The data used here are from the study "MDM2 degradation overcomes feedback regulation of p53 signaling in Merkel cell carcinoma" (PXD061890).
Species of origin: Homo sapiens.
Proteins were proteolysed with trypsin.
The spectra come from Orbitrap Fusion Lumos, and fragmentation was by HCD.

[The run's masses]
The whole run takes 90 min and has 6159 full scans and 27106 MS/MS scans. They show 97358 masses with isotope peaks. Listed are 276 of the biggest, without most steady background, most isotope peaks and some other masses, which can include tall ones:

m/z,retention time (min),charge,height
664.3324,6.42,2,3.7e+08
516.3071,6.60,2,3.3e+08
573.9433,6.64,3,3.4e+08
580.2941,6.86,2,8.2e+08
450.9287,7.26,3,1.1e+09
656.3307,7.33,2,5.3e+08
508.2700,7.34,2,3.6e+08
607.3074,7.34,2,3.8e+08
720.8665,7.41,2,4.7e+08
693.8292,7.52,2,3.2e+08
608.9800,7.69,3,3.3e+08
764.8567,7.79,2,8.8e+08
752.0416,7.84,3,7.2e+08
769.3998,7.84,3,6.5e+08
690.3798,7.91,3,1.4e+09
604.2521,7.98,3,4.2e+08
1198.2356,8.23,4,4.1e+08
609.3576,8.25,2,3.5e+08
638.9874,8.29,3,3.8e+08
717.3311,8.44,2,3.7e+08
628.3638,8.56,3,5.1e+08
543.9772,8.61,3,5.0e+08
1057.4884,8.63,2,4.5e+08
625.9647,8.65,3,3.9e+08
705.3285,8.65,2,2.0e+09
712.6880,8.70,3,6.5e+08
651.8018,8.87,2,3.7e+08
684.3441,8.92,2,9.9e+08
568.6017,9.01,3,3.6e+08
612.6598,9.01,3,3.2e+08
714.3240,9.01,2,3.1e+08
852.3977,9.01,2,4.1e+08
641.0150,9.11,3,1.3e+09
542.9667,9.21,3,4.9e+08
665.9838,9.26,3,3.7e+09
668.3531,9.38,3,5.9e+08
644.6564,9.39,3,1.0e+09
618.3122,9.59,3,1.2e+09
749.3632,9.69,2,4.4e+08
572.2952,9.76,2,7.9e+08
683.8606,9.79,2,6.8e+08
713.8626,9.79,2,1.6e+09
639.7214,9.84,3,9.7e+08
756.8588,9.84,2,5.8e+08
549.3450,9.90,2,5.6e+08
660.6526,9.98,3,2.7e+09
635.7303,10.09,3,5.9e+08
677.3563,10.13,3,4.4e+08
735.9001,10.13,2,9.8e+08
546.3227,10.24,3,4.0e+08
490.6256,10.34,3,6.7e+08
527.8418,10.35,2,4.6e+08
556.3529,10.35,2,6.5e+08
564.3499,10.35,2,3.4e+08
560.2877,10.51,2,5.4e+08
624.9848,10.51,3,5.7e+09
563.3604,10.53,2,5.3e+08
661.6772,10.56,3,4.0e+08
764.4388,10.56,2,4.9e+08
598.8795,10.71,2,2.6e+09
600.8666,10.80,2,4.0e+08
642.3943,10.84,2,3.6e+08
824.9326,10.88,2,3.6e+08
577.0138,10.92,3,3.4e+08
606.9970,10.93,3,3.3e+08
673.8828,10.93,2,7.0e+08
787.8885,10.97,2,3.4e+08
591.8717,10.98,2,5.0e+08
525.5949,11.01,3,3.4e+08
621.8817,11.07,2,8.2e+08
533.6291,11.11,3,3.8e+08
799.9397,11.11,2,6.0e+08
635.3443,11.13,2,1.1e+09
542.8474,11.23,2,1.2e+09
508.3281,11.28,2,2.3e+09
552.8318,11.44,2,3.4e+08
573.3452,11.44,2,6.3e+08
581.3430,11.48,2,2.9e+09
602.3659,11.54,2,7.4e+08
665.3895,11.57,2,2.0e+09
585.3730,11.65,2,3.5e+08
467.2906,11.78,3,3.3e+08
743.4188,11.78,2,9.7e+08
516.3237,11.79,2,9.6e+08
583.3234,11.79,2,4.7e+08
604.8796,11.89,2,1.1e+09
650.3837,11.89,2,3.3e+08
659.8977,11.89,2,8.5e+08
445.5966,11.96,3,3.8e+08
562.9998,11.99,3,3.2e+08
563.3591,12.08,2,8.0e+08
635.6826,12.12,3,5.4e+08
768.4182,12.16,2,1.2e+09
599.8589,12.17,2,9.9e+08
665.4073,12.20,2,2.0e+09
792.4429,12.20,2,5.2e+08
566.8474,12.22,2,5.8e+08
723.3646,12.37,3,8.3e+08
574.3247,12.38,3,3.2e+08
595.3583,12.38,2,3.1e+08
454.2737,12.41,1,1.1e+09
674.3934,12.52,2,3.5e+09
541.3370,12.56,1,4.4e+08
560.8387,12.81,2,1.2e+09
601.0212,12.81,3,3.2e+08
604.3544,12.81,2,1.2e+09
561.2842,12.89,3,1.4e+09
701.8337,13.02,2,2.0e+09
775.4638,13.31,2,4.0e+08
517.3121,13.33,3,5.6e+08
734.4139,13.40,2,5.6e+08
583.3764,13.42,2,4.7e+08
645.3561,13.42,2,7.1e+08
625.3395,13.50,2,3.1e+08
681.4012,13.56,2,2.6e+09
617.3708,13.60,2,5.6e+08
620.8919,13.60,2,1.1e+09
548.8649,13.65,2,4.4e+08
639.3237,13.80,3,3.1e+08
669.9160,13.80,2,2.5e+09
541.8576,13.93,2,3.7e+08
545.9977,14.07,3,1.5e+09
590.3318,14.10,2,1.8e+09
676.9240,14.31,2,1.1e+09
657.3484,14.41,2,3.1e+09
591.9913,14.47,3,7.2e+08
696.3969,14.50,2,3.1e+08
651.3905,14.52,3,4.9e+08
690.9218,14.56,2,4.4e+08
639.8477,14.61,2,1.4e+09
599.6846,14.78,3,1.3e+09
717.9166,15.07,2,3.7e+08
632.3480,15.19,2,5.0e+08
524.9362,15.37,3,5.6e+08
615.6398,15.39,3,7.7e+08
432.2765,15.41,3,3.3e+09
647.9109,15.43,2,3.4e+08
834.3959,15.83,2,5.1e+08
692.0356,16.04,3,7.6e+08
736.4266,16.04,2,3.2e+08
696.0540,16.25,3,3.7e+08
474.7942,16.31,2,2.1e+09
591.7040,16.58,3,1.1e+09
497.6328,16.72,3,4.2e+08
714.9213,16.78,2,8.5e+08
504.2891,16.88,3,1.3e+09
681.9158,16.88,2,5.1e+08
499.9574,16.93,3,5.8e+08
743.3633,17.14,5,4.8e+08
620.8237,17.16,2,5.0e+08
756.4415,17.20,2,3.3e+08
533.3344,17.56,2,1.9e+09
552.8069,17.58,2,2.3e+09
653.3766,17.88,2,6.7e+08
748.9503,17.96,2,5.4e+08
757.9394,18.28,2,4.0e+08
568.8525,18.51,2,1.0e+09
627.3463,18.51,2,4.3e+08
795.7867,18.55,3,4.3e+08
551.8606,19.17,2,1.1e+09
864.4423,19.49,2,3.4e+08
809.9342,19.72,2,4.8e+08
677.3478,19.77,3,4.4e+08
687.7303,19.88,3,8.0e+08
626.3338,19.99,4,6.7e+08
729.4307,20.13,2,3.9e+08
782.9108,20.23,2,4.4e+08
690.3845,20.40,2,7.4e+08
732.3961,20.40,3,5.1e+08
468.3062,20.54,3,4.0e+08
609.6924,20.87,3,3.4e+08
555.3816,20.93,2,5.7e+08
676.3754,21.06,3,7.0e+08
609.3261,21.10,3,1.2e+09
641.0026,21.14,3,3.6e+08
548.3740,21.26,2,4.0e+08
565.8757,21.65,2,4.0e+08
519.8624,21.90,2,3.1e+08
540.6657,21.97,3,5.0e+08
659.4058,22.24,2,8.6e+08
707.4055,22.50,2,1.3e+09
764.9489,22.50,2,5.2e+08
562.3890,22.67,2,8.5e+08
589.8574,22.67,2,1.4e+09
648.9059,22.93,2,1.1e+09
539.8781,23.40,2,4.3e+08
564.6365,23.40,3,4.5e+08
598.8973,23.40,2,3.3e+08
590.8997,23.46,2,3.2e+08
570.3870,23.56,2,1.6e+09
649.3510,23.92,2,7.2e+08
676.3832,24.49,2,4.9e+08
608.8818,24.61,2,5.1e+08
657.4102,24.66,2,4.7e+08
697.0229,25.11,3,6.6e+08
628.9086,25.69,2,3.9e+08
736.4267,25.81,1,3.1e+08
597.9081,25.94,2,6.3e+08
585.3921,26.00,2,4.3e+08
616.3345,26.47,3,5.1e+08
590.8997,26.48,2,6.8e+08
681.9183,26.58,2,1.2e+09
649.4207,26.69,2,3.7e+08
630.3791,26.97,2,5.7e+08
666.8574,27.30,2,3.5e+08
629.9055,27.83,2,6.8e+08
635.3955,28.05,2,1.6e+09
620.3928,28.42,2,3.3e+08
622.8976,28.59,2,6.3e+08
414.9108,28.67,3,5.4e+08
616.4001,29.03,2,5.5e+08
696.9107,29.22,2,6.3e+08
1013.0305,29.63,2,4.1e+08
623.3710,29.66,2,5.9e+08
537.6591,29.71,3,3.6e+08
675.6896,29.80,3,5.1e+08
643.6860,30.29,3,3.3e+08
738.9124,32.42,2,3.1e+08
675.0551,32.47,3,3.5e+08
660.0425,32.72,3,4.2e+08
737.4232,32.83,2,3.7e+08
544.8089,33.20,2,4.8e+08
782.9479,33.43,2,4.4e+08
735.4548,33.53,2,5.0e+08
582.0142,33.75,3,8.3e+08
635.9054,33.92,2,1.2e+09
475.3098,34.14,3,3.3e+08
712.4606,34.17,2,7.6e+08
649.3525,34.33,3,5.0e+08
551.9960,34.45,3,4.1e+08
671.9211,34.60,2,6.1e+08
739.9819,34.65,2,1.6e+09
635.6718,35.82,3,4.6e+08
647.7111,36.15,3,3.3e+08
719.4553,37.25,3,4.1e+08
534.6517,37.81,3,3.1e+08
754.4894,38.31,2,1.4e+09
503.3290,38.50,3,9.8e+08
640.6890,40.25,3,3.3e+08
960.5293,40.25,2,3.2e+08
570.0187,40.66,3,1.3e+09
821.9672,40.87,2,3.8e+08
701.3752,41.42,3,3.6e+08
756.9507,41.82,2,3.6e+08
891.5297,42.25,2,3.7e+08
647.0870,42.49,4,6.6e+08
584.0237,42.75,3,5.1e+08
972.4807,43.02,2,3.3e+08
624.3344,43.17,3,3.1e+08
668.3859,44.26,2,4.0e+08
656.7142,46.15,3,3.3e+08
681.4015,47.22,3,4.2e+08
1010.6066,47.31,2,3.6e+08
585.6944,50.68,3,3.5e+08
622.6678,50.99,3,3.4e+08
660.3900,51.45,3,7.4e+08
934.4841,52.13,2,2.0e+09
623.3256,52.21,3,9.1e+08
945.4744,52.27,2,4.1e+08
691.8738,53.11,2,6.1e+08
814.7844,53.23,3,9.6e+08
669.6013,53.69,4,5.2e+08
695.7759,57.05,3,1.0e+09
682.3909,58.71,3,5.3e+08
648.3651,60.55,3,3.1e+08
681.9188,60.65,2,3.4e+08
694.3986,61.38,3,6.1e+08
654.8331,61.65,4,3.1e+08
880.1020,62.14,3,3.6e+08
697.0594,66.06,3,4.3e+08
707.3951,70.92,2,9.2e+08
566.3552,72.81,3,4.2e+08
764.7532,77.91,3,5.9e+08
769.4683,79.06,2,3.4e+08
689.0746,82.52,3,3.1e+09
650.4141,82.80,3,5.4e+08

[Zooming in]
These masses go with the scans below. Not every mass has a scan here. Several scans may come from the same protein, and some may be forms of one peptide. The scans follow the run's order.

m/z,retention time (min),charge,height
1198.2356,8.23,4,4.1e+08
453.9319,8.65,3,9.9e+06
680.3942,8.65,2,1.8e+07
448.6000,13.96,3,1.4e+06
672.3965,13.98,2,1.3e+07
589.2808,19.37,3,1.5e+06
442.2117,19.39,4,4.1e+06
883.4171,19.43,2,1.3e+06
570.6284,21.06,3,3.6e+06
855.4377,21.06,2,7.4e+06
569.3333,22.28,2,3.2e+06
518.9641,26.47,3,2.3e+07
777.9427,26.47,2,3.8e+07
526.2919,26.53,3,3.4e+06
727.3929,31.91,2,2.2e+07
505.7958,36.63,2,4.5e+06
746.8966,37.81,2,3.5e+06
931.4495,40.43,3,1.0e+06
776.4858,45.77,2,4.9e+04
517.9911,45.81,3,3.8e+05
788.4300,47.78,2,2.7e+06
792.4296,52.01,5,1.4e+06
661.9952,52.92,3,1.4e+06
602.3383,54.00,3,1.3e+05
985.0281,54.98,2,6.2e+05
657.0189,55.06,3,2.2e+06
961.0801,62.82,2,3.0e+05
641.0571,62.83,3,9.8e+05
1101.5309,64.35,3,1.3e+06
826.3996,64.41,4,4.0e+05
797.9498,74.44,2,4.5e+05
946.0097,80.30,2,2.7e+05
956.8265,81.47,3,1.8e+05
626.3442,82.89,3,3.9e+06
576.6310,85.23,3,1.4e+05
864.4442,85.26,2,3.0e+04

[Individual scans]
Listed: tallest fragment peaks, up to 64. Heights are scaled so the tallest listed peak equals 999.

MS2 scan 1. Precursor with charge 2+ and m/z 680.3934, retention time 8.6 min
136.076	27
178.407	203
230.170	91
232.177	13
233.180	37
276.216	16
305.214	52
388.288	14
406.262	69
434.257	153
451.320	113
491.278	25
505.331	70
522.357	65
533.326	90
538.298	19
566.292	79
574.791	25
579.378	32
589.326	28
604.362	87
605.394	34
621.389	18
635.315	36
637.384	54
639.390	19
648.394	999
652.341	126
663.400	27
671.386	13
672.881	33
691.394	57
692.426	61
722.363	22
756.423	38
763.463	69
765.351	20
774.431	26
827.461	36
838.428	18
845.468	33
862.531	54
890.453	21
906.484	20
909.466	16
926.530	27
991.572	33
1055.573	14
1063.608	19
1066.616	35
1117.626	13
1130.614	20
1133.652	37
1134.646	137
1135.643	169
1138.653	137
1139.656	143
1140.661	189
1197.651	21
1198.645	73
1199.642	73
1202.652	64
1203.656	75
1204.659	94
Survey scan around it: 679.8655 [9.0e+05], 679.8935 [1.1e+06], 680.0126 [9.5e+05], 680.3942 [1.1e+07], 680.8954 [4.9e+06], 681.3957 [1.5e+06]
Match: [TMTpro]-EVASM[Oxidation]AK[TMTpro] (99%)
Protein: 2-oxoisovalerate dehydrogenase subunit beta, mitochondrial (BCKDHB, P21953)
Peak assignments: [(305.214, "cleaved tag"), (406.262, "a(1)"), (434.257, "b(1)"), (451.320, "y(1)"), (505.331, "a(2)"), (522.357, "y(2)"), (533.326, "b(2)"), (604.362, "b(3)"), (605.394, "y(3)-CH4SO"), (648.394, "p-CH4SO++"), (663.400, "a(4)"), (671.386, "p-H2O++"), (691.394, "b(4)"), (692.426, "y(4)-CH4SO"), (756.423, "y(4)"), (763.463, "y(5)-CH4SO"), (774.431, "b(5)-CH4SO"), (827.461, "y(5)"), (838.428, "b(5)"), (845.468, "b(6)-CH4SO"), (862.531, "y(6)-CH4SO"), (909.466, "b(6)"), (926.530, "y(6)")]

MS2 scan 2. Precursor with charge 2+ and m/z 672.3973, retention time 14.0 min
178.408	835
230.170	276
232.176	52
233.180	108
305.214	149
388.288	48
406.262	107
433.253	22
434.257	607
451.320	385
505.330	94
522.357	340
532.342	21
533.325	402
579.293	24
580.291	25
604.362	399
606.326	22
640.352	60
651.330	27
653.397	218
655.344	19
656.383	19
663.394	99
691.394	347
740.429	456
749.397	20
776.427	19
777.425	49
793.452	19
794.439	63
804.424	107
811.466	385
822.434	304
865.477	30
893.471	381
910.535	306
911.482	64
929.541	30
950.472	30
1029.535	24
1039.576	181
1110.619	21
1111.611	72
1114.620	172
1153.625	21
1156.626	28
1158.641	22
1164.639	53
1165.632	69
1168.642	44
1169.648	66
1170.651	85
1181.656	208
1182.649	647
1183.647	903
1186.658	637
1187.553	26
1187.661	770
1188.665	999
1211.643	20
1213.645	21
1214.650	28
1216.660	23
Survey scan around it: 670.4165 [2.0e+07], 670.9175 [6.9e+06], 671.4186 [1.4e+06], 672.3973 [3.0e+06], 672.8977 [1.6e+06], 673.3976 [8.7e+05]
Compared with scan 1, the neutral mass is about 15.99 Da lighter. Shared peaks include scan 1's b(1), b(2), b(3), b(4), y(1) and y(2). Shifted by that mass: scan 1's b(5) to 822.434, b(6) to 893.471, y(4) to 740.429, y(5) to 811.466, y(6) to 910.535.
Match: [TMTpro]-EVASMAK[TMTpro] (99%)
Protein: 2-oxoisovalerate dehydrogenase subunit beta, mitochondrial (BCKDHB, P21953)
Peak assignments: [(305.214, "cleaved tag"), (406.262, "a(1)"), (434.257, "b(1)"), (451.320, "y(1)"), (505.330, "a(2)"), (522.357, "y(2)"), (533.325, "b(2)"), (604.362, "b(3)"), (653.397, "y(3)"), (663.394, "p-H2O++"), (691.394, "b(4)"), (740.429, "y(4)"), (793.452, "y(5)-H2O"), (794.439, "y(5)-NH3"), (804.424, "b(5)-H2O"), (811.466, "y(5)"), (822.434, "b(5)"), (865.477, "a(6)"), (893.471, "b(6)"), (910.535, "y(6)")]

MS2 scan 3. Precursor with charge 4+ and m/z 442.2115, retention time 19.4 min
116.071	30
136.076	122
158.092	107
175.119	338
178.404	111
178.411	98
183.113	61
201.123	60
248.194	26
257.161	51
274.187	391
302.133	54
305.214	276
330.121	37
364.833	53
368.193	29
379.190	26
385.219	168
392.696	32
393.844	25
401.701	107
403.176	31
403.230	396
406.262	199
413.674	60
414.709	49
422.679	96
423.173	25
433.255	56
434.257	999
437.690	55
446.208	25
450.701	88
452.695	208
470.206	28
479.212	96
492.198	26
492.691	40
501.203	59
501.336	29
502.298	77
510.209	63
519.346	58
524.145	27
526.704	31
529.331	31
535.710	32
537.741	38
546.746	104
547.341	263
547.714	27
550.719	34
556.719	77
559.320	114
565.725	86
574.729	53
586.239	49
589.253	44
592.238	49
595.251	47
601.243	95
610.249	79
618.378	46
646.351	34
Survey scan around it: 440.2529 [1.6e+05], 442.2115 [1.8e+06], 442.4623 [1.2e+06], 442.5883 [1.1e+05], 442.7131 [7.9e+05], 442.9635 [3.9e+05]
Match: [TMTpro]-ELAEDGYSGVEVR plus a calcium ion in place of two protons (+37.947 Da), site not determined (90%)
Protein: Small ribosomal subunit protein uS3 (RPS3, P23396)
Peak assignments: [(136.076, "immonium Y"), (158.092, "y(1)-NH3"), (175.119, "y(1)"), (257.161, "y(2)-NH3"), (274.187, "y(2)"), (305.214, "cleaved tag"), (385.219, "y(3)-H2O"), (403.230, "y(3)"), (406.262, "a(1)"), (434.257, "b(1)"), (501.203, "y(9)-H2O++"), (502.298, "y(4)"), (510.209, "y(9)++"), (519.346, "a(2)"), (529.331, "b(2)-H2O"), (547.341, "b(2)"), (559.320, "y(5)"), (565.725, "y(10)-H2O++"), (574.729, "y(10)++"), (601.243, "y(11)-H2O++"), (610.249, "y(11)++"), (618.378, "b(3)"), (646.351, "y(6)")]

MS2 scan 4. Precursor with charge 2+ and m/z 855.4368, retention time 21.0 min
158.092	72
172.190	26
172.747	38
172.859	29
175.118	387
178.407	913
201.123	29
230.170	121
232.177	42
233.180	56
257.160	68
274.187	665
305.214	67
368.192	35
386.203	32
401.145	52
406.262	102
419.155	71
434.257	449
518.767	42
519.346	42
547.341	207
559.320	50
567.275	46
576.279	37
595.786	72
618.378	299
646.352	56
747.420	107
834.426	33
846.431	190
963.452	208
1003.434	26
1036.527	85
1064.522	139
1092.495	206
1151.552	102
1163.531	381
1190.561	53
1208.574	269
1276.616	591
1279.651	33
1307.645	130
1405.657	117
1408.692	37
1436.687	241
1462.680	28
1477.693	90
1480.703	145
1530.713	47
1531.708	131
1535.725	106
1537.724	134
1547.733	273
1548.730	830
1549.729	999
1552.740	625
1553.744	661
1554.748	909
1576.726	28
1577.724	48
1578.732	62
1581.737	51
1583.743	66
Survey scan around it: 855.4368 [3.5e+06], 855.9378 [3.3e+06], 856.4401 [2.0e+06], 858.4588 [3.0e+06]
Against scan 3, the neutral mass is about 55.96 Da lighter. The peaks in common include scan 3's b(1), b(2), b(3), y(1), y(2), y(5) and y(6).
Match: [TMTpro]-ELAED[Dehydrated]GYSGVEVR (85%); anything else (15%)
Protein: Small ribosomal subunit protein uS3 (RPS3, P23396)
Peak assignments: [(158.092, "y(1)-NH3"), (175.118, "y(1)"), (257.160, "y(2)-NH3"), (274.187, "y(2)"), (305.214, "cleaved tag"), (386.203, "y(3)-NH3"), (406.262, "a(1)"), (434.257, "b(1)"), (519.346, "a(2)"), (547.341, "b(2)"), (559.320, "y(5)"), (618.378, "b(3)"), (646.352, "y(6)"), (747.420, "b(4)"), (846.431, "p-H2O++"), (963.452, "y(9)"), (1036.527, "a(7)"), (1064.522, "b(7)"), (1092.495, "y(10)"), (1151.552, "b(8)"), (1163.531, "y(11)"), (1190.561, "b(9)-H2O"), (1208.574, "b(9)"), (1276.616, "y(12)"), (1279.651, "a(10)"), (1307.645, "b(10)"), (1408.692, "a(11)"), (1436.687, "b(11)")]

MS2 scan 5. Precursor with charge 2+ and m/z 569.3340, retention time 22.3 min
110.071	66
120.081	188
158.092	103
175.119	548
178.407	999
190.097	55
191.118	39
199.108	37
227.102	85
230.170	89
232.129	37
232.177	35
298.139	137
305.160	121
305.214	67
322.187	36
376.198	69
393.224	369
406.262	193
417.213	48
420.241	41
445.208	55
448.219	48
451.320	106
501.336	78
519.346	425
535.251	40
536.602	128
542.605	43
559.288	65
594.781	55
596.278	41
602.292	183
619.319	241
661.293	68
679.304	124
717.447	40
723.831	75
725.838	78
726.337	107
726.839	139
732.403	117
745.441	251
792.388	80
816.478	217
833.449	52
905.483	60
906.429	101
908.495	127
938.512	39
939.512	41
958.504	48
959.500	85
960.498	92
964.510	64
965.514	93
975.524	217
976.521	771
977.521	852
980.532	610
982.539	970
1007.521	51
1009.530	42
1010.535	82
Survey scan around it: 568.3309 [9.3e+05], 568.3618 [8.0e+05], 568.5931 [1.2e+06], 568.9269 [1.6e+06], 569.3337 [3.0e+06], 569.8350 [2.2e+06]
Match: [TMTpro]-TIPEAFR (98%)
Protein: Chloride intracellular channel protein 1 (CLIC1, O00299)
Peak assignments: [(120.081, "immonium F"), (158.092, "y(1)-NH3"), (175.119, "y(1)"), (298.139, "PEA internal"), (305.160, "y(2)-NH3"), (305.214, "cleaved tag"), (322.187, "y(2)"), (376.198, "y(3)-NH3"), (393.224, "y(3)"), (406.262, "b(1)"), (445.208, "PEAF internal"), (501.336, "b(2)-H2O"), (519.346, "b(2)"), (602.292, "y(5)-NH3"), (619.319, "y(5)"), (717.447, "a(4)"), (732.403, "y(6)"), (745.441, "b(4)"), (816.478, "b(5)")]

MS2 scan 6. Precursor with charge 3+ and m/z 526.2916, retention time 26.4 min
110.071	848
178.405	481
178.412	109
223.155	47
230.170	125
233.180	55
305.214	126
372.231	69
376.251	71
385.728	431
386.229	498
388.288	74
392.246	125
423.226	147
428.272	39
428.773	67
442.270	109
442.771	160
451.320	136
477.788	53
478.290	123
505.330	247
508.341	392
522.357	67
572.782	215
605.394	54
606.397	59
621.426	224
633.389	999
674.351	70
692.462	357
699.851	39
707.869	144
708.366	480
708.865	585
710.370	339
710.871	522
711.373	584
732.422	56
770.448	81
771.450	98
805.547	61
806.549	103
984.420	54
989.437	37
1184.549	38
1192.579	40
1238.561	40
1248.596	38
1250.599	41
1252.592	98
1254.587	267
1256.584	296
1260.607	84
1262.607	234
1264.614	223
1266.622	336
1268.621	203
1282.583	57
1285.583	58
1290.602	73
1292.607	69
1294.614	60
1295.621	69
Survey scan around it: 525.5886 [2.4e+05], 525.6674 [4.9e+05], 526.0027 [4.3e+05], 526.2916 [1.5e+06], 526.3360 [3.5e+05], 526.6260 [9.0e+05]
Match: no reliable match

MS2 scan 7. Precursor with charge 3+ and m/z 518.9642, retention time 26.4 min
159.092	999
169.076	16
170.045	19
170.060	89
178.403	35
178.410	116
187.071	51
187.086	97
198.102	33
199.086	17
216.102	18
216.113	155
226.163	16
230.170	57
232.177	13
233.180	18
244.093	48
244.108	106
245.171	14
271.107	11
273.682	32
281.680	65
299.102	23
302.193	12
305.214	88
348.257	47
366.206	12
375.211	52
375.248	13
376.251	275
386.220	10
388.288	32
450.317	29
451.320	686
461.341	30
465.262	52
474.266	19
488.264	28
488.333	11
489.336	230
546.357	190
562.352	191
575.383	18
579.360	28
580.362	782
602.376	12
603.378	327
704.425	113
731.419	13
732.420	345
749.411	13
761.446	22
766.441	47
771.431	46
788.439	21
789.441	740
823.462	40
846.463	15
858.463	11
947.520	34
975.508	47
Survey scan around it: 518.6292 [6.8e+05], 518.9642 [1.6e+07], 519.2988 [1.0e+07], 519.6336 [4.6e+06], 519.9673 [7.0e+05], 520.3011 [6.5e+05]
Match: [TMTpro]-ALGGEGWEK[TMTpro] (99%)
Protein: FAD synthase (FLAD1, Q8NFF5)
Peak assignments: [(159.092, "immonium W"), (187.071, "GE internal"), (216.113, "GW-CO internal"), (226.163, "y(1)++"), (244.093, "GGE internal"), (244.108, "GW internal"), (281.680, "y(2)-H2O++"), (305.214, "cleaved tag"), (348.257, "a(1)"), (375.211, "y(3)-NH3++"), (376.251, "b(1)"), (451.320, "y(1)"), (461.341, "a(2)"), (489.336, "b(2)"), (546.357, "b(3)"), (562.352, "y(2)-H2O"), (575.383, "a(4)"), (580.362, "y(2)"), (603.378, "b(4)"), (704.425, "a(5)"), (732.420, "b(5)"), (749.411, "y(3)-NH3"), (761.446, "a(6)"), (766.441, "y(3)"), (771.431, "b(6)-H2O"), (789.441, "b(6)"), (823.462, "y(4)")]

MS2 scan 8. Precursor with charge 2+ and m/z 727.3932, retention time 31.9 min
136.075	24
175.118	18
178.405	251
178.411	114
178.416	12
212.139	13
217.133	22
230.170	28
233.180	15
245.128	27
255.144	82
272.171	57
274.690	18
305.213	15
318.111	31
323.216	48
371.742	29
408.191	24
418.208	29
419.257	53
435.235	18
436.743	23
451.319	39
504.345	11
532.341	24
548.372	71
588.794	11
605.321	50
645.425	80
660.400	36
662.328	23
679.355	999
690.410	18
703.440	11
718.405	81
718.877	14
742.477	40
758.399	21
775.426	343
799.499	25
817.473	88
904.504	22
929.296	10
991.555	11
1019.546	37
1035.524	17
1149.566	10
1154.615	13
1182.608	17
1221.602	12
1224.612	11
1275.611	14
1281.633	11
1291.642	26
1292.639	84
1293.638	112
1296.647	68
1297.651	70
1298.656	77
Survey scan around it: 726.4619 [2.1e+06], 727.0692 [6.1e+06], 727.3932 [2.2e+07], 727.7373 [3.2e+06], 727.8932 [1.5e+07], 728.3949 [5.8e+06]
Match: [TMTpro]-NLQDPFYPR (99%)
Protein: Transcription elongation factor A protein-like 2 (TCEAL2, Q9H3H9) (or a close relative)
Peak assignments: [(136.075, "immonium Y"), (175.118, "y(1)"), (217.133, "PF-CO internal"), (245.128, "PF internal"), (255.144, "y(2)-NH3"), (272.171, "y(2)"), (305.213, "cleaved tag"), (408.191, "PFY internal"), (418.208, "y(3)-NH3"), (419.257, "b(1)"), (435.235, "y(3)"), (504.345, "a(2)"), (532.341, "b(2)"), (660.400, "b(3)"), (662.328, "y(5)-NH3"), (679.355, "y(5)"), (718.877, "p-NH3++"), (758.399, "b(4)-NH3"), (775.426, "b(4)"), (991.555, "a(6)"), (1019.546, "b(6)"), (1035.524, "y(8)"), (1154.615, "a(7)"), (1182.608, "b(7)")]

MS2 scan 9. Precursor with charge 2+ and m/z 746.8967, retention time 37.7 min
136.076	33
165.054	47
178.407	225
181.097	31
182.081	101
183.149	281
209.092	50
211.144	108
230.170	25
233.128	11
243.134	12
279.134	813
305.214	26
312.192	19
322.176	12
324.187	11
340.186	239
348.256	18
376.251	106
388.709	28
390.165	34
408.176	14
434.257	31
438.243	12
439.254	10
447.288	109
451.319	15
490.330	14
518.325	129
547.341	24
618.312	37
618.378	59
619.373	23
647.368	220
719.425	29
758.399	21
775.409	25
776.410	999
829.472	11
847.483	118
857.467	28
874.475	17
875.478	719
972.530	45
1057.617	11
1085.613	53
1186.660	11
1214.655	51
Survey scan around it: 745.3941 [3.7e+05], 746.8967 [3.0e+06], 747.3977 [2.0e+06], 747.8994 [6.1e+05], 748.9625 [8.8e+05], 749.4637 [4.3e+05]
Match: [TMTpro]-AAAEEVPIEPY (99%)
Protein: 2-oxoisovalerate dehydrogenase subunit beta, mitochondrial (BCKDHB, P21953)
Peak assignments: [(136.076, "immonium Y"), (182.081, "y(1)"), (183.149, "PI-CO internal"), (211.144, "PI internal"), (243.134, "IE internal"), (279.134, "y(2)"), (305.214, "cleaved tag"), (322.176, "PIE-H2O internal"), (340.186, "PIE internal"), (348.256, "a(1)"), (376.251, "b(1)"), (390.165, "y(3)-H2O"), (408.176, "y(3)"), (439.254, "EVPI internal"), (447.288, "b(2)"), (490.330, "a(3)"), (518.325, "b(3)"), (618.312, "y(5)"), (619.373, "a(4)"), (647.368, "b(4)"), (758.399, "b(5)-H2O"), (776.410, "b(5)"), (847.483, "a(6)"), (857.467, "b(6)-H2O"), (875.478, "b(6)"), (972.530, "b(7)"), (1057.617, "a(8)"), (1085.613, "b(8)"), (1186.660, "a(9)"), (1214.655, "b(9)")]

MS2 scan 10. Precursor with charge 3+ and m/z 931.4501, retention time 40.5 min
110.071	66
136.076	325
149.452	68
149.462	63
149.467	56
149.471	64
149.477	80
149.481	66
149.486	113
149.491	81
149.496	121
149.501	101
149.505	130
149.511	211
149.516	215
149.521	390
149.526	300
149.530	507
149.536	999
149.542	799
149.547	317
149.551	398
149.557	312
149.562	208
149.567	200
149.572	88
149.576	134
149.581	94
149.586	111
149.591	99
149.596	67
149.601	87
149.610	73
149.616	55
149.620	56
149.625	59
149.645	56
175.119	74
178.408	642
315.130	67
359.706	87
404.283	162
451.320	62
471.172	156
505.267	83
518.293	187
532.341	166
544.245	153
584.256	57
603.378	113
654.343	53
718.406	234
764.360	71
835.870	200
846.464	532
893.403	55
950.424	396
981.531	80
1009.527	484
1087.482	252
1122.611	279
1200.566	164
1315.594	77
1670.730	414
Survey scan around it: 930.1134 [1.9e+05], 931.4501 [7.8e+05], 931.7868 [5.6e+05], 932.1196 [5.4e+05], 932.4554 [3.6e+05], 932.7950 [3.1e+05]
Match: [TMTpro]-VQADQYIPEEDIHGEMDTIER (99%)
Protein: MICAL-like protein 1 (MICALL1, Q8N3F8)
Peak assignments: [(110.071, "immonium H"), (136.076, "immonium Y"), (175.119, "y(1)"), (315.130, "QAD internal"), (404.283, "b(1)"), (471.172, "PEED internal"), (518.293, "y(4)"), (532.341, "b(2)"), (544.245, "y(9)++"), (584.256, "PEEDI internal"), (603.378, "b(3)"), (718.406, "b(4)"), (764.360, "y(6)"), (835.870, "y(14)++"), (846.464, "b(5)"), (893.403, "y(7)"), (950.424, "y(8)"), (981.531, "a(6)"), (1009.527, "b(6)"), (1087.482, "y(9)"), (1122.611, "b(7)"), (1200.566, "y(10)"), (1315.594, "y(11)"), (1670.730, "y(14)")]

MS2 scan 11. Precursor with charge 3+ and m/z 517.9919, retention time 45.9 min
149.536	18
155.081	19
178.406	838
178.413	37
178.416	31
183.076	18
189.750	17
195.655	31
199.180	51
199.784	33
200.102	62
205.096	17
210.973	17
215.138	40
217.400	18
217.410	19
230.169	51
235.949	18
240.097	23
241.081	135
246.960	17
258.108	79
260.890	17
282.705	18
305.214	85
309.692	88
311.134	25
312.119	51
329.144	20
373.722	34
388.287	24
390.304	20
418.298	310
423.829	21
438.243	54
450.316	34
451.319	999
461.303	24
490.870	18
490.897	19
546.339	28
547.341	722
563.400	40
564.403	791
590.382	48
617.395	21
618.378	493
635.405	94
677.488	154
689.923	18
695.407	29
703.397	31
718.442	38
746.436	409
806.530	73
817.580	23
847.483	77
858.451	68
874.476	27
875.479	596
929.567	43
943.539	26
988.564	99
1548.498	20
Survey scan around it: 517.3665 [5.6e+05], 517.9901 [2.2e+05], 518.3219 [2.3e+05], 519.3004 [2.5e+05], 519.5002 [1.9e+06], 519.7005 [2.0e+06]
Match: [TMTpro]-IEAQELLK[TMTpro] (99%)
Protein: Tyrosine-protein kinase Fer (FER, P16591)
Peak assignments: [(200.102, "AQ internal"), (240.097, "QE-H2O internal"), (258.108, "QE internal"), (282.705, "y(2)++"), (305.214, "cleaved tag"), (311.134, "EAQ-H2O internal"), (329.144, "EAQ internal"), (390.304, "a(1)"), (418.298, "b(1)"), (451.319, "y(1)"), (547.341, "b(2)"), (564.403, "y(2)"), (590.382, "a(3)"), (618.378, "b(3)"), (677.488, "y(3)"), (718.442, "a(4)"), (746.436, "b(4)"), (806.530, "y(4)"), (847.483, "a(5)"), (858.451, "b(5)-NH3"), (875.479, "b(5)"), (988.564, "b(6)")]

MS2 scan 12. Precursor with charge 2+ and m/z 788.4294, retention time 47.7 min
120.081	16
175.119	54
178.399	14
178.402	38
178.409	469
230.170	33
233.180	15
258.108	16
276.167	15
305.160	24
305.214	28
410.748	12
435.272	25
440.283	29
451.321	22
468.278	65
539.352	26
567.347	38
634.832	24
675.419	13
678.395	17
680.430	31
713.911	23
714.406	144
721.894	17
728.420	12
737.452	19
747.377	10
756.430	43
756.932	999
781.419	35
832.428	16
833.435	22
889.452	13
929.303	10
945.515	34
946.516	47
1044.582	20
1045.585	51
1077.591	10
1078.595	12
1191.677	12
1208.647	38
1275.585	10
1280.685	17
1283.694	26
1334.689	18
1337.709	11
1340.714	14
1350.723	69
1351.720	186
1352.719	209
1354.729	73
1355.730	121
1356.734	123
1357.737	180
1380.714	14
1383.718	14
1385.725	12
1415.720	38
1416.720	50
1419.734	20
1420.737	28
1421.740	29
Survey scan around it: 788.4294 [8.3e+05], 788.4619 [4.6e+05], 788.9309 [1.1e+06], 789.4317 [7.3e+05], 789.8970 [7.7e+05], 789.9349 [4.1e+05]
Match: [TMTpro]-YVLGM[Oxidation]QELFR (90%)
Protein: THO complex subunit 3 (THOC3, Q96J01)
Peak assignments: [(120.081, "immonium F"), (175.119, "y(1)"), (305.160, "y(2)-NH3"), (305.214, "cleaved tag"), (435.272, "y(3)"), (440.283, "a(1)"), (468.278, "b(1)"), (539.352, "a(2)"), (567.347, "b(2)"), (680.430, "b(3)"), (737.452, "b(4)"), (756.430, "p-CH4SO++"), (832.428, "y(7)-CH4SO"), (945.515, "y(8)-CH4SO"), (1044.582, "y(9)-CH4SO"), (1077.591, "b(7)-CH4SO"), (1078.595, "b(7)-CH4SO 13C")]

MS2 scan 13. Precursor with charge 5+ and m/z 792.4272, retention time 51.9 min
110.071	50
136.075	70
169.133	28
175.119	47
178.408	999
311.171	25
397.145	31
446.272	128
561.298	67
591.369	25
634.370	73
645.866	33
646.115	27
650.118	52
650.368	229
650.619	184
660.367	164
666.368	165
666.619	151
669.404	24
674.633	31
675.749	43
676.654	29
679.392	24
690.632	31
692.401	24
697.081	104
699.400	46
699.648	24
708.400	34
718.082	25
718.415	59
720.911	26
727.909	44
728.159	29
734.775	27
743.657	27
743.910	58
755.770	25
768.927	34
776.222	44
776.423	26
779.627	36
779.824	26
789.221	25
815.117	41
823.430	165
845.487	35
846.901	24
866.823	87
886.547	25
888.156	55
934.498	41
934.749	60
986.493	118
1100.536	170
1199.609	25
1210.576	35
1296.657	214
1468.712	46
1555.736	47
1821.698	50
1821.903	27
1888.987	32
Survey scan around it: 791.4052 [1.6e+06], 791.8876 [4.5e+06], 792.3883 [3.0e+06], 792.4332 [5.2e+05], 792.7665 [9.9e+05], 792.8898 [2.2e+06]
Match: [TMTpro]-AK[TMTpro]SM[Oxidation]K[TMTpro]FVDGLM[Oxidation]IHSGDPVNYYVDTAVR (99%)
Protein: Small ribosomal subunit protein uS3 (RPS3, P23396)
Peak assignments: [(110.071, "immonium H"), (136.075, "immonium Y"), (175.119, "y(1)"), (311.171, "PVN internal"), (397.145, "HSGD internal"), (446.272, "y(4)"), (561.298, "y(5)"), (660.367, "y(6)"), (669.404, "b(10)+++"), (718.415, "b(11)+++"), (779.627, "p-CH4SO^5"), (779.824, "p-CH4SO^5 13C"), (823.430, "y(7)"), (846.901, "y(15)++"), (888.156, "b(16)+++"), (986.493, "y(8)"), (1100.536, "y(9)"), (1199.609, "y(10)"), (1296.657, "y(11)"), (1468.712, "y(13)"), (1555.736, "y(14)")]

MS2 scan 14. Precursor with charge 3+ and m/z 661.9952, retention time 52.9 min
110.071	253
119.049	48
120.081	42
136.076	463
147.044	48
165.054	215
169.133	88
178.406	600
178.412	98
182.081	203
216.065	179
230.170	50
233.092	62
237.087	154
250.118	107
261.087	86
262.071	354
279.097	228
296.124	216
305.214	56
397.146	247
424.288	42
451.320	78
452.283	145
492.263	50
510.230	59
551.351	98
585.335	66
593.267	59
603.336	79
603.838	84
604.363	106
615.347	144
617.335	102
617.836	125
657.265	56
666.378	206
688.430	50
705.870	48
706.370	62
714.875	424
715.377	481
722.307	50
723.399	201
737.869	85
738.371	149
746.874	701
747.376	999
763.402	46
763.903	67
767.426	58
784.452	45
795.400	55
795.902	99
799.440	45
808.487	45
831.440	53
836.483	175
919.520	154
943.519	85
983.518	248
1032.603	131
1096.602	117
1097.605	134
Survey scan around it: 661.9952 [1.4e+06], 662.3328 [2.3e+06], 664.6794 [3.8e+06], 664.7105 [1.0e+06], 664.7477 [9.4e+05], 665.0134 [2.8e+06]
Match: [TMTpro]-FVDGLM[Oxidation]IHSGDPVNY (90%)
Protein: Small ribosomal subunit protein uS3 (RPS3, P23396)
Peak assignments: [(110.071, "immonium H"), (120.081, "immonium F"), (136.076, "immonium Y"), (182.081, "y(1)"), (279.097, "y(2)-NH3"), (296.124, "y(2)"), (305.214, "cleaved tag"), (397.146, "HSGD internal"), (424.288, "a(1)"), (452.283, "b(1)"), (551.351, "b(2)"), (617.335, "b(8)++"), (617.836, "b(8)++ 13C"), (666.378, "b(3)"), (723.399, "b(4)"), (737.869, "b(11)-H2O++"), (738.371, "b(11)-H2O++ 13C"), (746.874, "b(11)++"), (747.376, "b(11)++ 13C"), (795.400, "b(12)++"), (795.902, "b(12)++ 13C"), (808.487, "a(5)"), (836.483, "b(5)"), (919.520, "b(6)-CH4SO"), (983.518, "b(6)"), (1032.603, "b(7)-CH4SO"), (1096.602, "b(7)"), (1097.605, "b(7) 13C")]

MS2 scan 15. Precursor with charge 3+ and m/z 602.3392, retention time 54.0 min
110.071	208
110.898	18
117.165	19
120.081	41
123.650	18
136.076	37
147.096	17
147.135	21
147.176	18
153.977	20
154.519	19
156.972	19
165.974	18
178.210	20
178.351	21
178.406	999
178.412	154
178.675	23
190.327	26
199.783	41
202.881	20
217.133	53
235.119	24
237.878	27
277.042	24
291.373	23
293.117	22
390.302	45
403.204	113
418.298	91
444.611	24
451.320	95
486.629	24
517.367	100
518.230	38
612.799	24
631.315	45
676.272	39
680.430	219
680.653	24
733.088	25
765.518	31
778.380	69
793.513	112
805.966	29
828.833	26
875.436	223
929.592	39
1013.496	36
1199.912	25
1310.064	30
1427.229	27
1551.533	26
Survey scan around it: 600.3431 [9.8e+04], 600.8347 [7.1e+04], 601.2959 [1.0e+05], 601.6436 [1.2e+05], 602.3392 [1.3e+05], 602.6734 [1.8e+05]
Match: [TMTpro]-LVYIHPFIDGNGR (99%)
Protein: Protein adenylyltransferase FICD (FICD, Q9BVA6)
Peak assignments: [(110.071, "immonium H"), (120.081, "immonium F"), (136.076, "immonium Y"), (390.302, "a(1)"), (403.204, "y(4)"), (418.298, "b(1)"), (517.367, "b(2)"), (518.230, "y(5)"), (631.315, "y(6)"), (680.430, "b(3)"), (765.518, "a(4)"), (778.380, "y(7)"), (793.513, "b(4)"), (875.436, "y(8)")]

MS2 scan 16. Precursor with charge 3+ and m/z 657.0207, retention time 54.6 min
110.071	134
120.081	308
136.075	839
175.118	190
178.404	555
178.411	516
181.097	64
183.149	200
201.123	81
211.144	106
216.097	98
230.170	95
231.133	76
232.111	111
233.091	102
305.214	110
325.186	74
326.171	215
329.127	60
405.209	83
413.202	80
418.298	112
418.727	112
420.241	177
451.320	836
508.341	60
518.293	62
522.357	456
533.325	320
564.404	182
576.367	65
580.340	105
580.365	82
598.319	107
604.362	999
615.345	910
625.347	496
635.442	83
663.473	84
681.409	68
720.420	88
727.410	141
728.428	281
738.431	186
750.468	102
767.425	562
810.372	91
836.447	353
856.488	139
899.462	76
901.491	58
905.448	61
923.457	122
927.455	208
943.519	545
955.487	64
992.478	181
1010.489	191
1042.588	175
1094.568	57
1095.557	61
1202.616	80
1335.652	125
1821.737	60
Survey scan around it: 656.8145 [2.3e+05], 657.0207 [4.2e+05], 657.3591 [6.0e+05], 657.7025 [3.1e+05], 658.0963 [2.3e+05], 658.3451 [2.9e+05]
Match: [TMTpro]-DLAYC[Carbamidomethyl]VSQLPLTER (99%)
Protein: Condensin complex subunit 1 (NCAPD2, Q15021)
Peak assignments: [(136.075, "immonium Y"), (175.118, "y(1)"), (183.149, "LP-CO internal"), (211.144, "LP internal"), (216.097, "SQ internal"), (305.214, "cleaved tag"), (405.209, "y(3)"), (420.241, "b(1)"), (518.293, "y(4)"), (533.325, "b(2)"), (576.367, "a(3)"), (598.319, "y(5)-NH3"), (604.362, "b(3)"), (615.345, "y(5)"), (728.428, "y(6)"), (767.425, "b(4)"), (856.488, "y(7)"), (899.462, "a(5)"), (927.455, "b(5)"), (943.519, "y(8)"), (1042.588, "y(9)"), (1202.616, "y(10)")]

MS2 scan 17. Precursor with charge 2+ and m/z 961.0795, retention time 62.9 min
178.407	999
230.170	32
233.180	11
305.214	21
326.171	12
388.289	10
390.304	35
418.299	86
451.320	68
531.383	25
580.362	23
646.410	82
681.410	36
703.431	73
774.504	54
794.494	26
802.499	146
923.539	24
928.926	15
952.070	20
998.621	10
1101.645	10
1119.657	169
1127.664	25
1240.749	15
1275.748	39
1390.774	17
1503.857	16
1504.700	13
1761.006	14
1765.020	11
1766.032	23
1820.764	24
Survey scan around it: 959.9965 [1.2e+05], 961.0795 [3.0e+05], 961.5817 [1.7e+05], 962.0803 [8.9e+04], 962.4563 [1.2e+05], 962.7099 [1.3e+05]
Match: [TMTpro]-IIDGVPVEITEK[TMTpro] (99%)
Protein: Periostin (POSTN, Q15063)
Peak assignments: [(305.214, "cleaved tag"), (326.171, "PVE internal"), (390.304, "a(1)"), (418.299, "b(1)"), (451.320, "y(1)"), (531.383, "b(2)"), (580.362, "y(2)"), (646.410, "b(3)"), (681.410, "y(3)"), (703.431, "b(4)"), (774.504, "a(5)"), (794.494, "y(4)"), (802.499, "b(5)"), (923.539, "y(5)"), (952.070, "p-H2O++"), (998.621, "b(7)"), (1101.645, "y(7)-H2O"), (1119.657, "y(7)"), (1127.664, "b(8)"), (1240.749, "b(9)"), (1275.748, "y(9)"), (1390.774, "y(10)"), (1503.857, "y(11)")]

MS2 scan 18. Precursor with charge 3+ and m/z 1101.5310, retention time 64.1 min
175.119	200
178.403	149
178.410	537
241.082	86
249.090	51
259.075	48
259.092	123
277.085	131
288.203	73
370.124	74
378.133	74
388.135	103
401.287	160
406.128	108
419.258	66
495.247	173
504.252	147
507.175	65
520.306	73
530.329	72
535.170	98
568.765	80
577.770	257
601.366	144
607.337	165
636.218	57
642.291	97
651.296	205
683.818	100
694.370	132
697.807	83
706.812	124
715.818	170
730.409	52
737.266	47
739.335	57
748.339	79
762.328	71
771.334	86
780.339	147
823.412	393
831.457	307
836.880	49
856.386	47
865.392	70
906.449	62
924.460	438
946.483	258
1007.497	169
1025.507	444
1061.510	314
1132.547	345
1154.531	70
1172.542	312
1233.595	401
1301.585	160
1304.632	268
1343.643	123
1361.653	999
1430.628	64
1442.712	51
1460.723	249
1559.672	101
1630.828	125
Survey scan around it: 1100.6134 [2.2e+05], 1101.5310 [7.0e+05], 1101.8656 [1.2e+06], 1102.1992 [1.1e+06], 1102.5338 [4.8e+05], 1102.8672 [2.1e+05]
Match: [TMTpro]-NTSSETTM[Oxidation]EEELGLVGATADDTEAELIR (99%)
Protein: Condensin complex subunit 1 (NCAPD2, Q15021)
Peak assignments: [(175.119, "y(1)"), (241.082, "EE-H2O internal"), (249.090, "TM[Oxidation] internal"), (259.075, "M[Oxidation]E-H2O internal"), (259.092, "EE internal"), (277.085, "M[Oxidation]E internal"), (288.203, "y(2)"), (370.124, "EEE-H2O internal"), (378.133, "TM[Oxidation]E internal"), (388.135, "EEE internal"), (401.287, "y(3)"), (406.128, "M[Oxidation]EE internal"), (419.258, "b(1)"), (507.175, "TM[Oxidation]EE internal"), (520.306, "b(2)"), (530.329, "y(4)"), (535.170, "M[Oxidation]EEE internal"), (601.366, "y(5)"), (607.337, "b(3)"), (694.370, "b(4)"), (730.409, "y(6)"), (823.412, "b(5)"), (831.457, "y(7)"), (906.449, "b(6)-H2O"), (924.460, "b(6)"), (946.483, "y(8)"), (1007.497, "b(7)-H2O"), (1025.507, "b(7)"), (1061.510, "y(9)"), (1132.547, "y(10)"), (1154.531, "b(8)-H2O"), (1172.542, "b(8)"), (1233.595, "y(11)"), (1301.585, "b(9)"), (1304.632, "y(12)"), (1343.643, "y(13)-H2O"), (1361.653, "y(13)"), (1430.628, "b(10)"), (1442.712, "y(14)-H2O"), (1460.723, "y(14)"), (1559.672, "b(11)"), (1630.828, "y(16)")]

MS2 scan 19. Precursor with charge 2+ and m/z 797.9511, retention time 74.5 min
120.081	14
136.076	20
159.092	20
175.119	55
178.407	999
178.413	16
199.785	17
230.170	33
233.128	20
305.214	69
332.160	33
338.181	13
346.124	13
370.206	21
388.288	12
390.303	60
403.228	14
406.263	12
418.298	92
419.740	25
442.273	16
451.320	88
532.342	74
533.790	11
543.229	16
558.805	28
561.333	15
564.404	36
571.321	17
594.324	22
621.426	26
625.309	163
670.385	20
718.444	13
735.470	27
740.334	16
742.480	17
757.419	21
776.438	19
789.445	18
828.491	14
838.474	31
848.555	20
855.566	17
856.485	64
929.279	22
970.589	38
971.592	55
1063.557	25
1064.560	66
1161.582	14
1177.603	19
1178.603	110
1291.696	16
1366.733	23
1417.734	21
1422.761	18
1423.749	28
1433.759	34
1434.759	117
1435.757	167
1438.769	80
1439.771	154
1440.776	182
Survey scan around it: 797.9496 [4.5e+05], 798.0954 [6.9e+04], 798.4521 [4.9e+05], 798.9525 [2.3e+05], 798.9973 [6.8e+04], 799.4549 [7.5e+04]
Match: [TMTpro]-INPLLDWTYR (99%)
Protein: FAD synthase (FLAD1, Q8NFF5)
Peak assignments: [(136.076, "immonium Y"), (159.092, "immonium W"), (175.119, "y(1)"), (305.214, "cleaved tag"), (338.181, "y(2)"), (390.303, "a(1)"), (418.298, "b(1)"), (532.342, "b(2)"), (625.309, "y(4)"), (740.334, "y(5)"), (742.480, "b(4)"), (789.445, "p-NH3++"), (855.566, "b(5)"), (970.589, "b(6)"), (1063.557, "y(8)"), (1177.603, "y(9)")]
Probably co-isolated: [TMTpro]-HEVSVPYAMNLLNGIK[TMTpro], charge 3, m/z 798.46; its peaks: y(1) 451.320, y(2) 564.404, y(3) 621.426, b(3) 670.385, y(4) 735.470, b(4) 757.419, y(5) 848.555, b(5) 856.485

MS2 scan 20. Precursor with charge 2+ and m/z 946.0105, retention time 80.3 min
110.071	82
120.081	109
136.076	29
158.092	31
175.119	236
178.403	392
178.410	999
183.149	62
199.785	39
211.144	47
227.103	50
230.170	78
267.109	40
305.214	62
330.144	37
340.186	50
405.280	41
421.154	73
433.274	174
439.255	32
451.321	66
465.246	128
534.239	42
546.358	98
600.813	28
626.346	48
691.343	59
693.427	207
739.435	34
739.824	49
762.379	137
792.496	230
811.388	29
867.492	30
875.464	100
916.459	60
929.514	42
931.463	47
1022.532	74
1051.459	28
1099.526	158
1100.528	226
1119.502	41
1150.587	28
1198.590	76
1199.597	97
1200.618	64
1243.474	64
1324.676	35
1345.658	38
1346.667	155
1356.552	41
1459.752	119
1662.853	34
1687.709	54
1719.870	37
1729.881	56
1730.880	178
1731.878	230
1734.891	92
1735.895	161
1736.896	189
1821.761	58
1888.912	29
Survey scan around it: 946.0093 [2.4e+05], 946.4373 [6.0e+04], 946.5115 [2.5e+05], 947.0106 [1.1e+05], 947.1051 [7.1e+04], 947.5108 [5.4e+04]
Match: [TMTpro]-QLFVPYC[Carbamidomethyl]ILYDR (90%)
Protein: FAD synthase (FLAD1, Q8NFF5)
Peak assignments: [(120.081, "immonium F"), (136.076, "immonium Y"), (158.092, "y(1)-NH3"), (175.119, "y(1)"), (305.214, "cleaved tag"), (405.280, "a(1)"), (421.154, "PYC[Carbamidomethyl] internal"), (433.274, "b(1)"), (534.239, "PYC[Carbamidomethyl]I internal"), (546.358, "b(2)"), (693.427, "b(3)"), (792.496, "b(4)"), (1099.526, "y(8)"), (1198.590, "y(9)"), (1199.597, "y(9) 13C"), (1345.658, "y(10)")]

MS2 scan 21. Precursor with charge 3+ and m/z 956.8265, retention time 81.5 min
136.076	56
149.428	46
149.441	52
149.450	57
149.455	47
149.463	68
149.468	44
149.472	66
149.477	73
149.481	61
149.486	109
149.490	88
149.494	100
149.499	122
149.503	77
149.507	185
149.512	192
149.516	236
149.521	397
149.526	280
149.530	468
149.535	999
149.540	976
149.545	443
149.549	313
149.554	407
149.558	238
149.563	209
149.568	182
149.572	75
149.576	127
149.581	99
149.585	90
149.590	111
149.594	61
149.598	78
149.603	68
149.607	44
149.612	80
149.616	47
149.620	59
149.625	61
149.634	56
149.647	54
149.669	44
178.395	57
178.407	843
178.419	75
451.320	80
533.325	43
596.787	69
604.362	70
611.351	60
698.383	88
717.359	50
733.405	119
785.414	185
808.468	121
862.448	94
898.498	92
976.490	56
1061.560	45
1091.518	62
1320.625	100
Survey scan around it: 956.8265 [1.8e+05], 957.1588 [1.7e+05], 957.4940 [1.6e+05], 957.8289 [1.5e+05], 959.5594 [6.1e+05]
Match: [TMTpro]-VEAEENDTQILFNYLSSC[Carbamidomethyl]K[TMTpro] (90%)
Protein: Asparagine synthetase domain-containing protein 1 (ASNSD1, Q9NWL6)
Peak assignments: [(136.076, "immonium Y"), (451.320, "y(1)"), (533.325, "b(2)"), (604.362, "b(3)"), (611.351, "y(2)"), (698.383, "y(3)"), (733.405, "b(4)"), (785.414, "y(4)"), (862.448, "b(5)"), (898.498, "y(5)"), (976.490, "b(6)"), (1061.560, "y(6)"), (1091.518, "b(7)"), (1320.625, "b(9)")]

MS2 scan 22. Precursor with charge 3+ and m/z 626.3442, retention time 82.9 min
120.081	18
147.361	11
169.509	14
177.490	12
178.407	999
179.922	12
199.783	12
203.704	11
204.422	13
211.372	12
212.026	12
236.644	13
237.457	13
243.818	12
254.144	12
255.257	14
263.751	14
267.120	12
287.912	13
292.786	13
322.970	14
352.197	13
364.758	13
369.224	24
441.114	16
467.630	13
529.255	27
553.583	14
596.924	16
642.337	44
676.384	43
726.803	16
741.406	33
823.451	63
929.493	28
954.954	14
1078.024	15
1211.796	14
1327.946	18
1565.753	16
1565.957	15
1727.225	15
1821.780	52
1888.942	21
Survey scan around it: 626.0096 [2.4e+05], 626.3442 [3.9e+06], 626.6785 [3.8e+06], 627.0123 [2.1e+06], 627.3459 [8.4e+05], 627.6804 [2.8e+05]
Match: [TMTpro]-IEEFLEAVLC[Carbamidomethyl]PPR (90%)
Protein: Chloride intracellular channel protein 1 (CLIC1, O00299)
Peak assignments: [(120.081, "immonium F"), (352.197, "y(3)-NH3"), (369.224, "y(3)"), (529.255, "y(4)"), (642.337, "y(5)"), (676.384, "b(3)"), (741.406, "y(6)"), (823.451, "b(4)")]

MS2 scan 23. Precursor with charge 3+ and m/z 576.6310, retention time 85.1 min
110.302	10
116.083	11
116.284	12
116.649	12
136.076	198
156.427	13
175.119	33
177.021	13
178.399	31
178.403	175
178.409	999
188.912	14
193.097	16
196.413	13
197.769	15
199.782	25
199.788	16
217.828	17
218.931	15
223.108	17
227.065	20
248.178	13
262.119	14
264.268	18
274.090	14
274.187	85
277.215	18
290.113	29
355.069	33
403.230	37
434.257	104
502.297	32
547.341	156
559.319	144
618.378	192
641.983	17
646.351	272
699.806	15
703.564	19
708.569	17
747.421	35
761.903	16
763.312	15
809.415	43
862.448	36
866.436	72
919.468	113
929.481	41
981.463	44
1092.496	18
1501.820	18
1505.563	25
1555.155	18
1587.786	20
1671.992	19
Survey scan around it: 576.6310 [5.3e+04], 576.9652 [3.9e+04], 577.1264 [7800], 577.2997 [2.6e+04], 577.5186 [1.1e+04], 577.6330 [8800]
Relative to scan 4, the neutral mass is about 18.01 Da heavier. The peaks in common include that scan's b(1), b(2), b(3), b(4), y(1), y(2), y(5) and y(6). Moved by the same mass: that scan's y(9) to 981.463.
Match: [TMTpro]-ELAEDGYSGVEVR (99%)
Protein: Small ribosomal subunit protein uS3 (RPS3, P23396)
Peak assignments: [(136.076, "immonium Y"), (175.119, "y(1)"), (274.187, "y(2)"), (403.230, "y(3)"), (434.257, "b(1)"), (502.297, "y(4)"), (547.341, "b(2)"), (559.319, "y(5)"), (618.378, "b(3)"), (646.351, "y(6)"), (747.421, "b(4)"), (809.415, "y(7)"), (862.448, "b(5)"), (866.436, "y(8)"), (919.468, "b(6)"), (981.463, "y(9)"), (1092.496, "y(10)-H2O")]

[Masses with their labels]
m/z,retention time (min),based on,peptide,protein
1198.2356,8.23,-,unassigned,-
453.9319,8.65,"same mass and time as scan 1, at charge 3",[TMTpro]-EVASM[Oxidation]AK[TMTpro],BCKDHB
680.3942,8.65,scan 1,[TMTpro]-EVASM[Oxidation]AK[TMTpro],BCKDHB
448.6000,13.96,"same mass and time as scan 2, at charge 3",[TMTpro]-EVASMAK[TMTpro],BCKDHB
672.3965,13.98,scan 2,[TMTpro]-EVASMAK[TMTpro],BCKDHB
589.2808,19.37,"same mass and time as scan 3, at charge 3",[TMTpro]-ELAEDGYSGVEVR + a calcium ion in place of two protons (+37.947 Da) (site open),RPS3
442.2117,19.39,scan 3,[TMTpro]-ELAEDGYSGVEVR with a calcium ion in place of two protons (+37.947 Da); the site is not settled,RPS3
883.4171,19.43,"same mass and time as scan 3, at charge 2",[TMTpro]-ELAEDGYSGVEVR + a calcium ion in place of two protons (+37.947 Da) (site open),RPS3
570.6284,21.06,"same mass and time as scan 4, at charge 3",[TMTpro]-ELAED[Dehydrated]GYSGVEVR,RPS3
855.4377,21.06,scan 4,[TMTpro]-ELAED[Dehydrated]GYSGVEVR,RPS3
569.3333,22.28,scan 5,[TMTpro]-TIPEAFR,CLIC1
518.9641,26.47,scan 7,[TMTpro]-ALGGEGWEK[TMTpro],FLAD1
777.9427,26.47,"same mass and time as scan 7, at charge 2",[TMTpro]-ALGGEGWEK[TMTpro],FLAD1
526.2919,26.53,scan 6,unassigned,-
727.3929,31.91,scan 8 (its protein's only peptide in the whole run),[TMTpro]-NLQDPFYPR,TCEAL2 (or a close relative) (rests on one peptide)
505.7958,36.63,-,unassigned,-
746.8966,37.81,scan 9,[TMTpro]-AAAEEVPIEPY,BCKDHB
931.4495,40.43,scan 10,[TMTpro]-VQADQYIPEEDIHGEMDTIER,MICALL1
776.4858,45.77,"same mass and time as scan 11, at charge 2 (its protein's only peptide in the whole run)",[TMTpro]-IEAQELLK[TMTpro],FER (rests on one peptide)
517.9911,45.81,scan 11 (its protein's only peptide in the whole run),[TMTpro]-IEAQELLK[TMTpro],FER (rests on one peptide)
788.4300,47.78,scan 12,[TMTpro]-YVLGM[Oxidation]QELFR,THOC3
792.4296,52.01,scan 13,[TMTpro]-AK[TMTpro]SM[Oxidation]K[TMTpro]FVDGLM[Oxidation]IHSGDPVNYYVDTAVR,RPS3
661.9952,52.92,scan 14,[TMTpro]-FVDGLM[Oxidation]IHSGDPVNY,RPS3
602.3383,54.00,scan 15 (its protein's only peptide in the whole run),[TMTpro]-LVYIHPFIDGNGR,FICD (rests on one peptide)
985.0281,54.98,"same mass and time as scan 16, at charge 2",[TMTpro]-DLAYC[Carbamidomethyl]VSQLPLTER,NCAPD2
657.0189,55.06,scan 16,[TMTpro]-DLAYC[Carbamidomethyl]VSQLPLTER,NCAPD2
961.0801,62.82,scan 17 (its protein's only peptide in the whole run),[TMTpro]-IIDGVPVEITEK[TMTpro],POSTN (rests on one peptide)
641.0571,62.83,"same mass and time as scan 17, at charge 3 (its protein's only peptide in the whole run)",[TMTpro]-IIDGVPVEITEK[TMTpro],POSTN (rests on one peptide)
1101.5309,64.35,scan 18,[TMTpro]-NTSSETTM[Oxidation]EEELGLVGATADDTEAELIR,NCAPD2
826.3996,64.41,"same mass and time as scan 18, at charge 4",[TMTpro]-NTSSETTM[Oxidation]EEELGLVGATADDTEAELIR,NCAPD2
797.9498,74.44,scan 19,[TMTpro]-INPLLDWTYR,FLAD1
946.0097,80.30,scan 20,[TMTpro]-QLFVPYC[Carbamidomethyl]ILYDR,FLAD1
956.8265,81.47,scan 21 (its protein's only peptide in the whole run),[TMTpro]-VEAEENDTQILFNYLSSC[Carbamidomethyl]K[TMTpro],ASNSD1 (rests on one peptide)
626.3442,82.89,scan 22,[TMTpro]-IEEFLEAVLC[Carbamidomethyl]PPR,CLIC1
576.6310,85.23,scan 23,[TMTpro]-ELAEDGYSGVEVR,RPS3
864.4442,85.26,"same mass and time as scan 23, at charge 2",[TMTpro]-ELAEDGYSGVEVR,RPS3

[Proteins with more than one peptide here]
- Scans 1, 2 and 9: 2 peptides of 2-oxoisovalerate dehydrogenase subunit beta, mitochondrial (BCKDHB, P21953). These scans cover residues 246-256 and 286-292 of its 392 residues.
- Scans 3, 4, 13, 14 and 23: 3 peptides of Small ribosomal subunit protein uS3 (RPS3, P23396). These scans cover residues 28-40 and 147-173 of its 243 residues.
- Scans 5 and 22: 2 peptides of Chloride intracellular channel protein 1 (CLIC1, O00299). These scans cover residues 80-92 and 198-204 of its 241 residues.
- Scans 7, 19 and 20: 3 peptides of FAD synthase (FLAD1, Q8NFF5). These scans cover residues 211-219, 514-523 and 531-542 of its 587 residues.
- Scans 16 and 18: 2 peptides of Condensin complex subunit 1 (NCAPD2, Q15021). These scans cover residues 970-997 and 1225-1238 of its 1401 residues.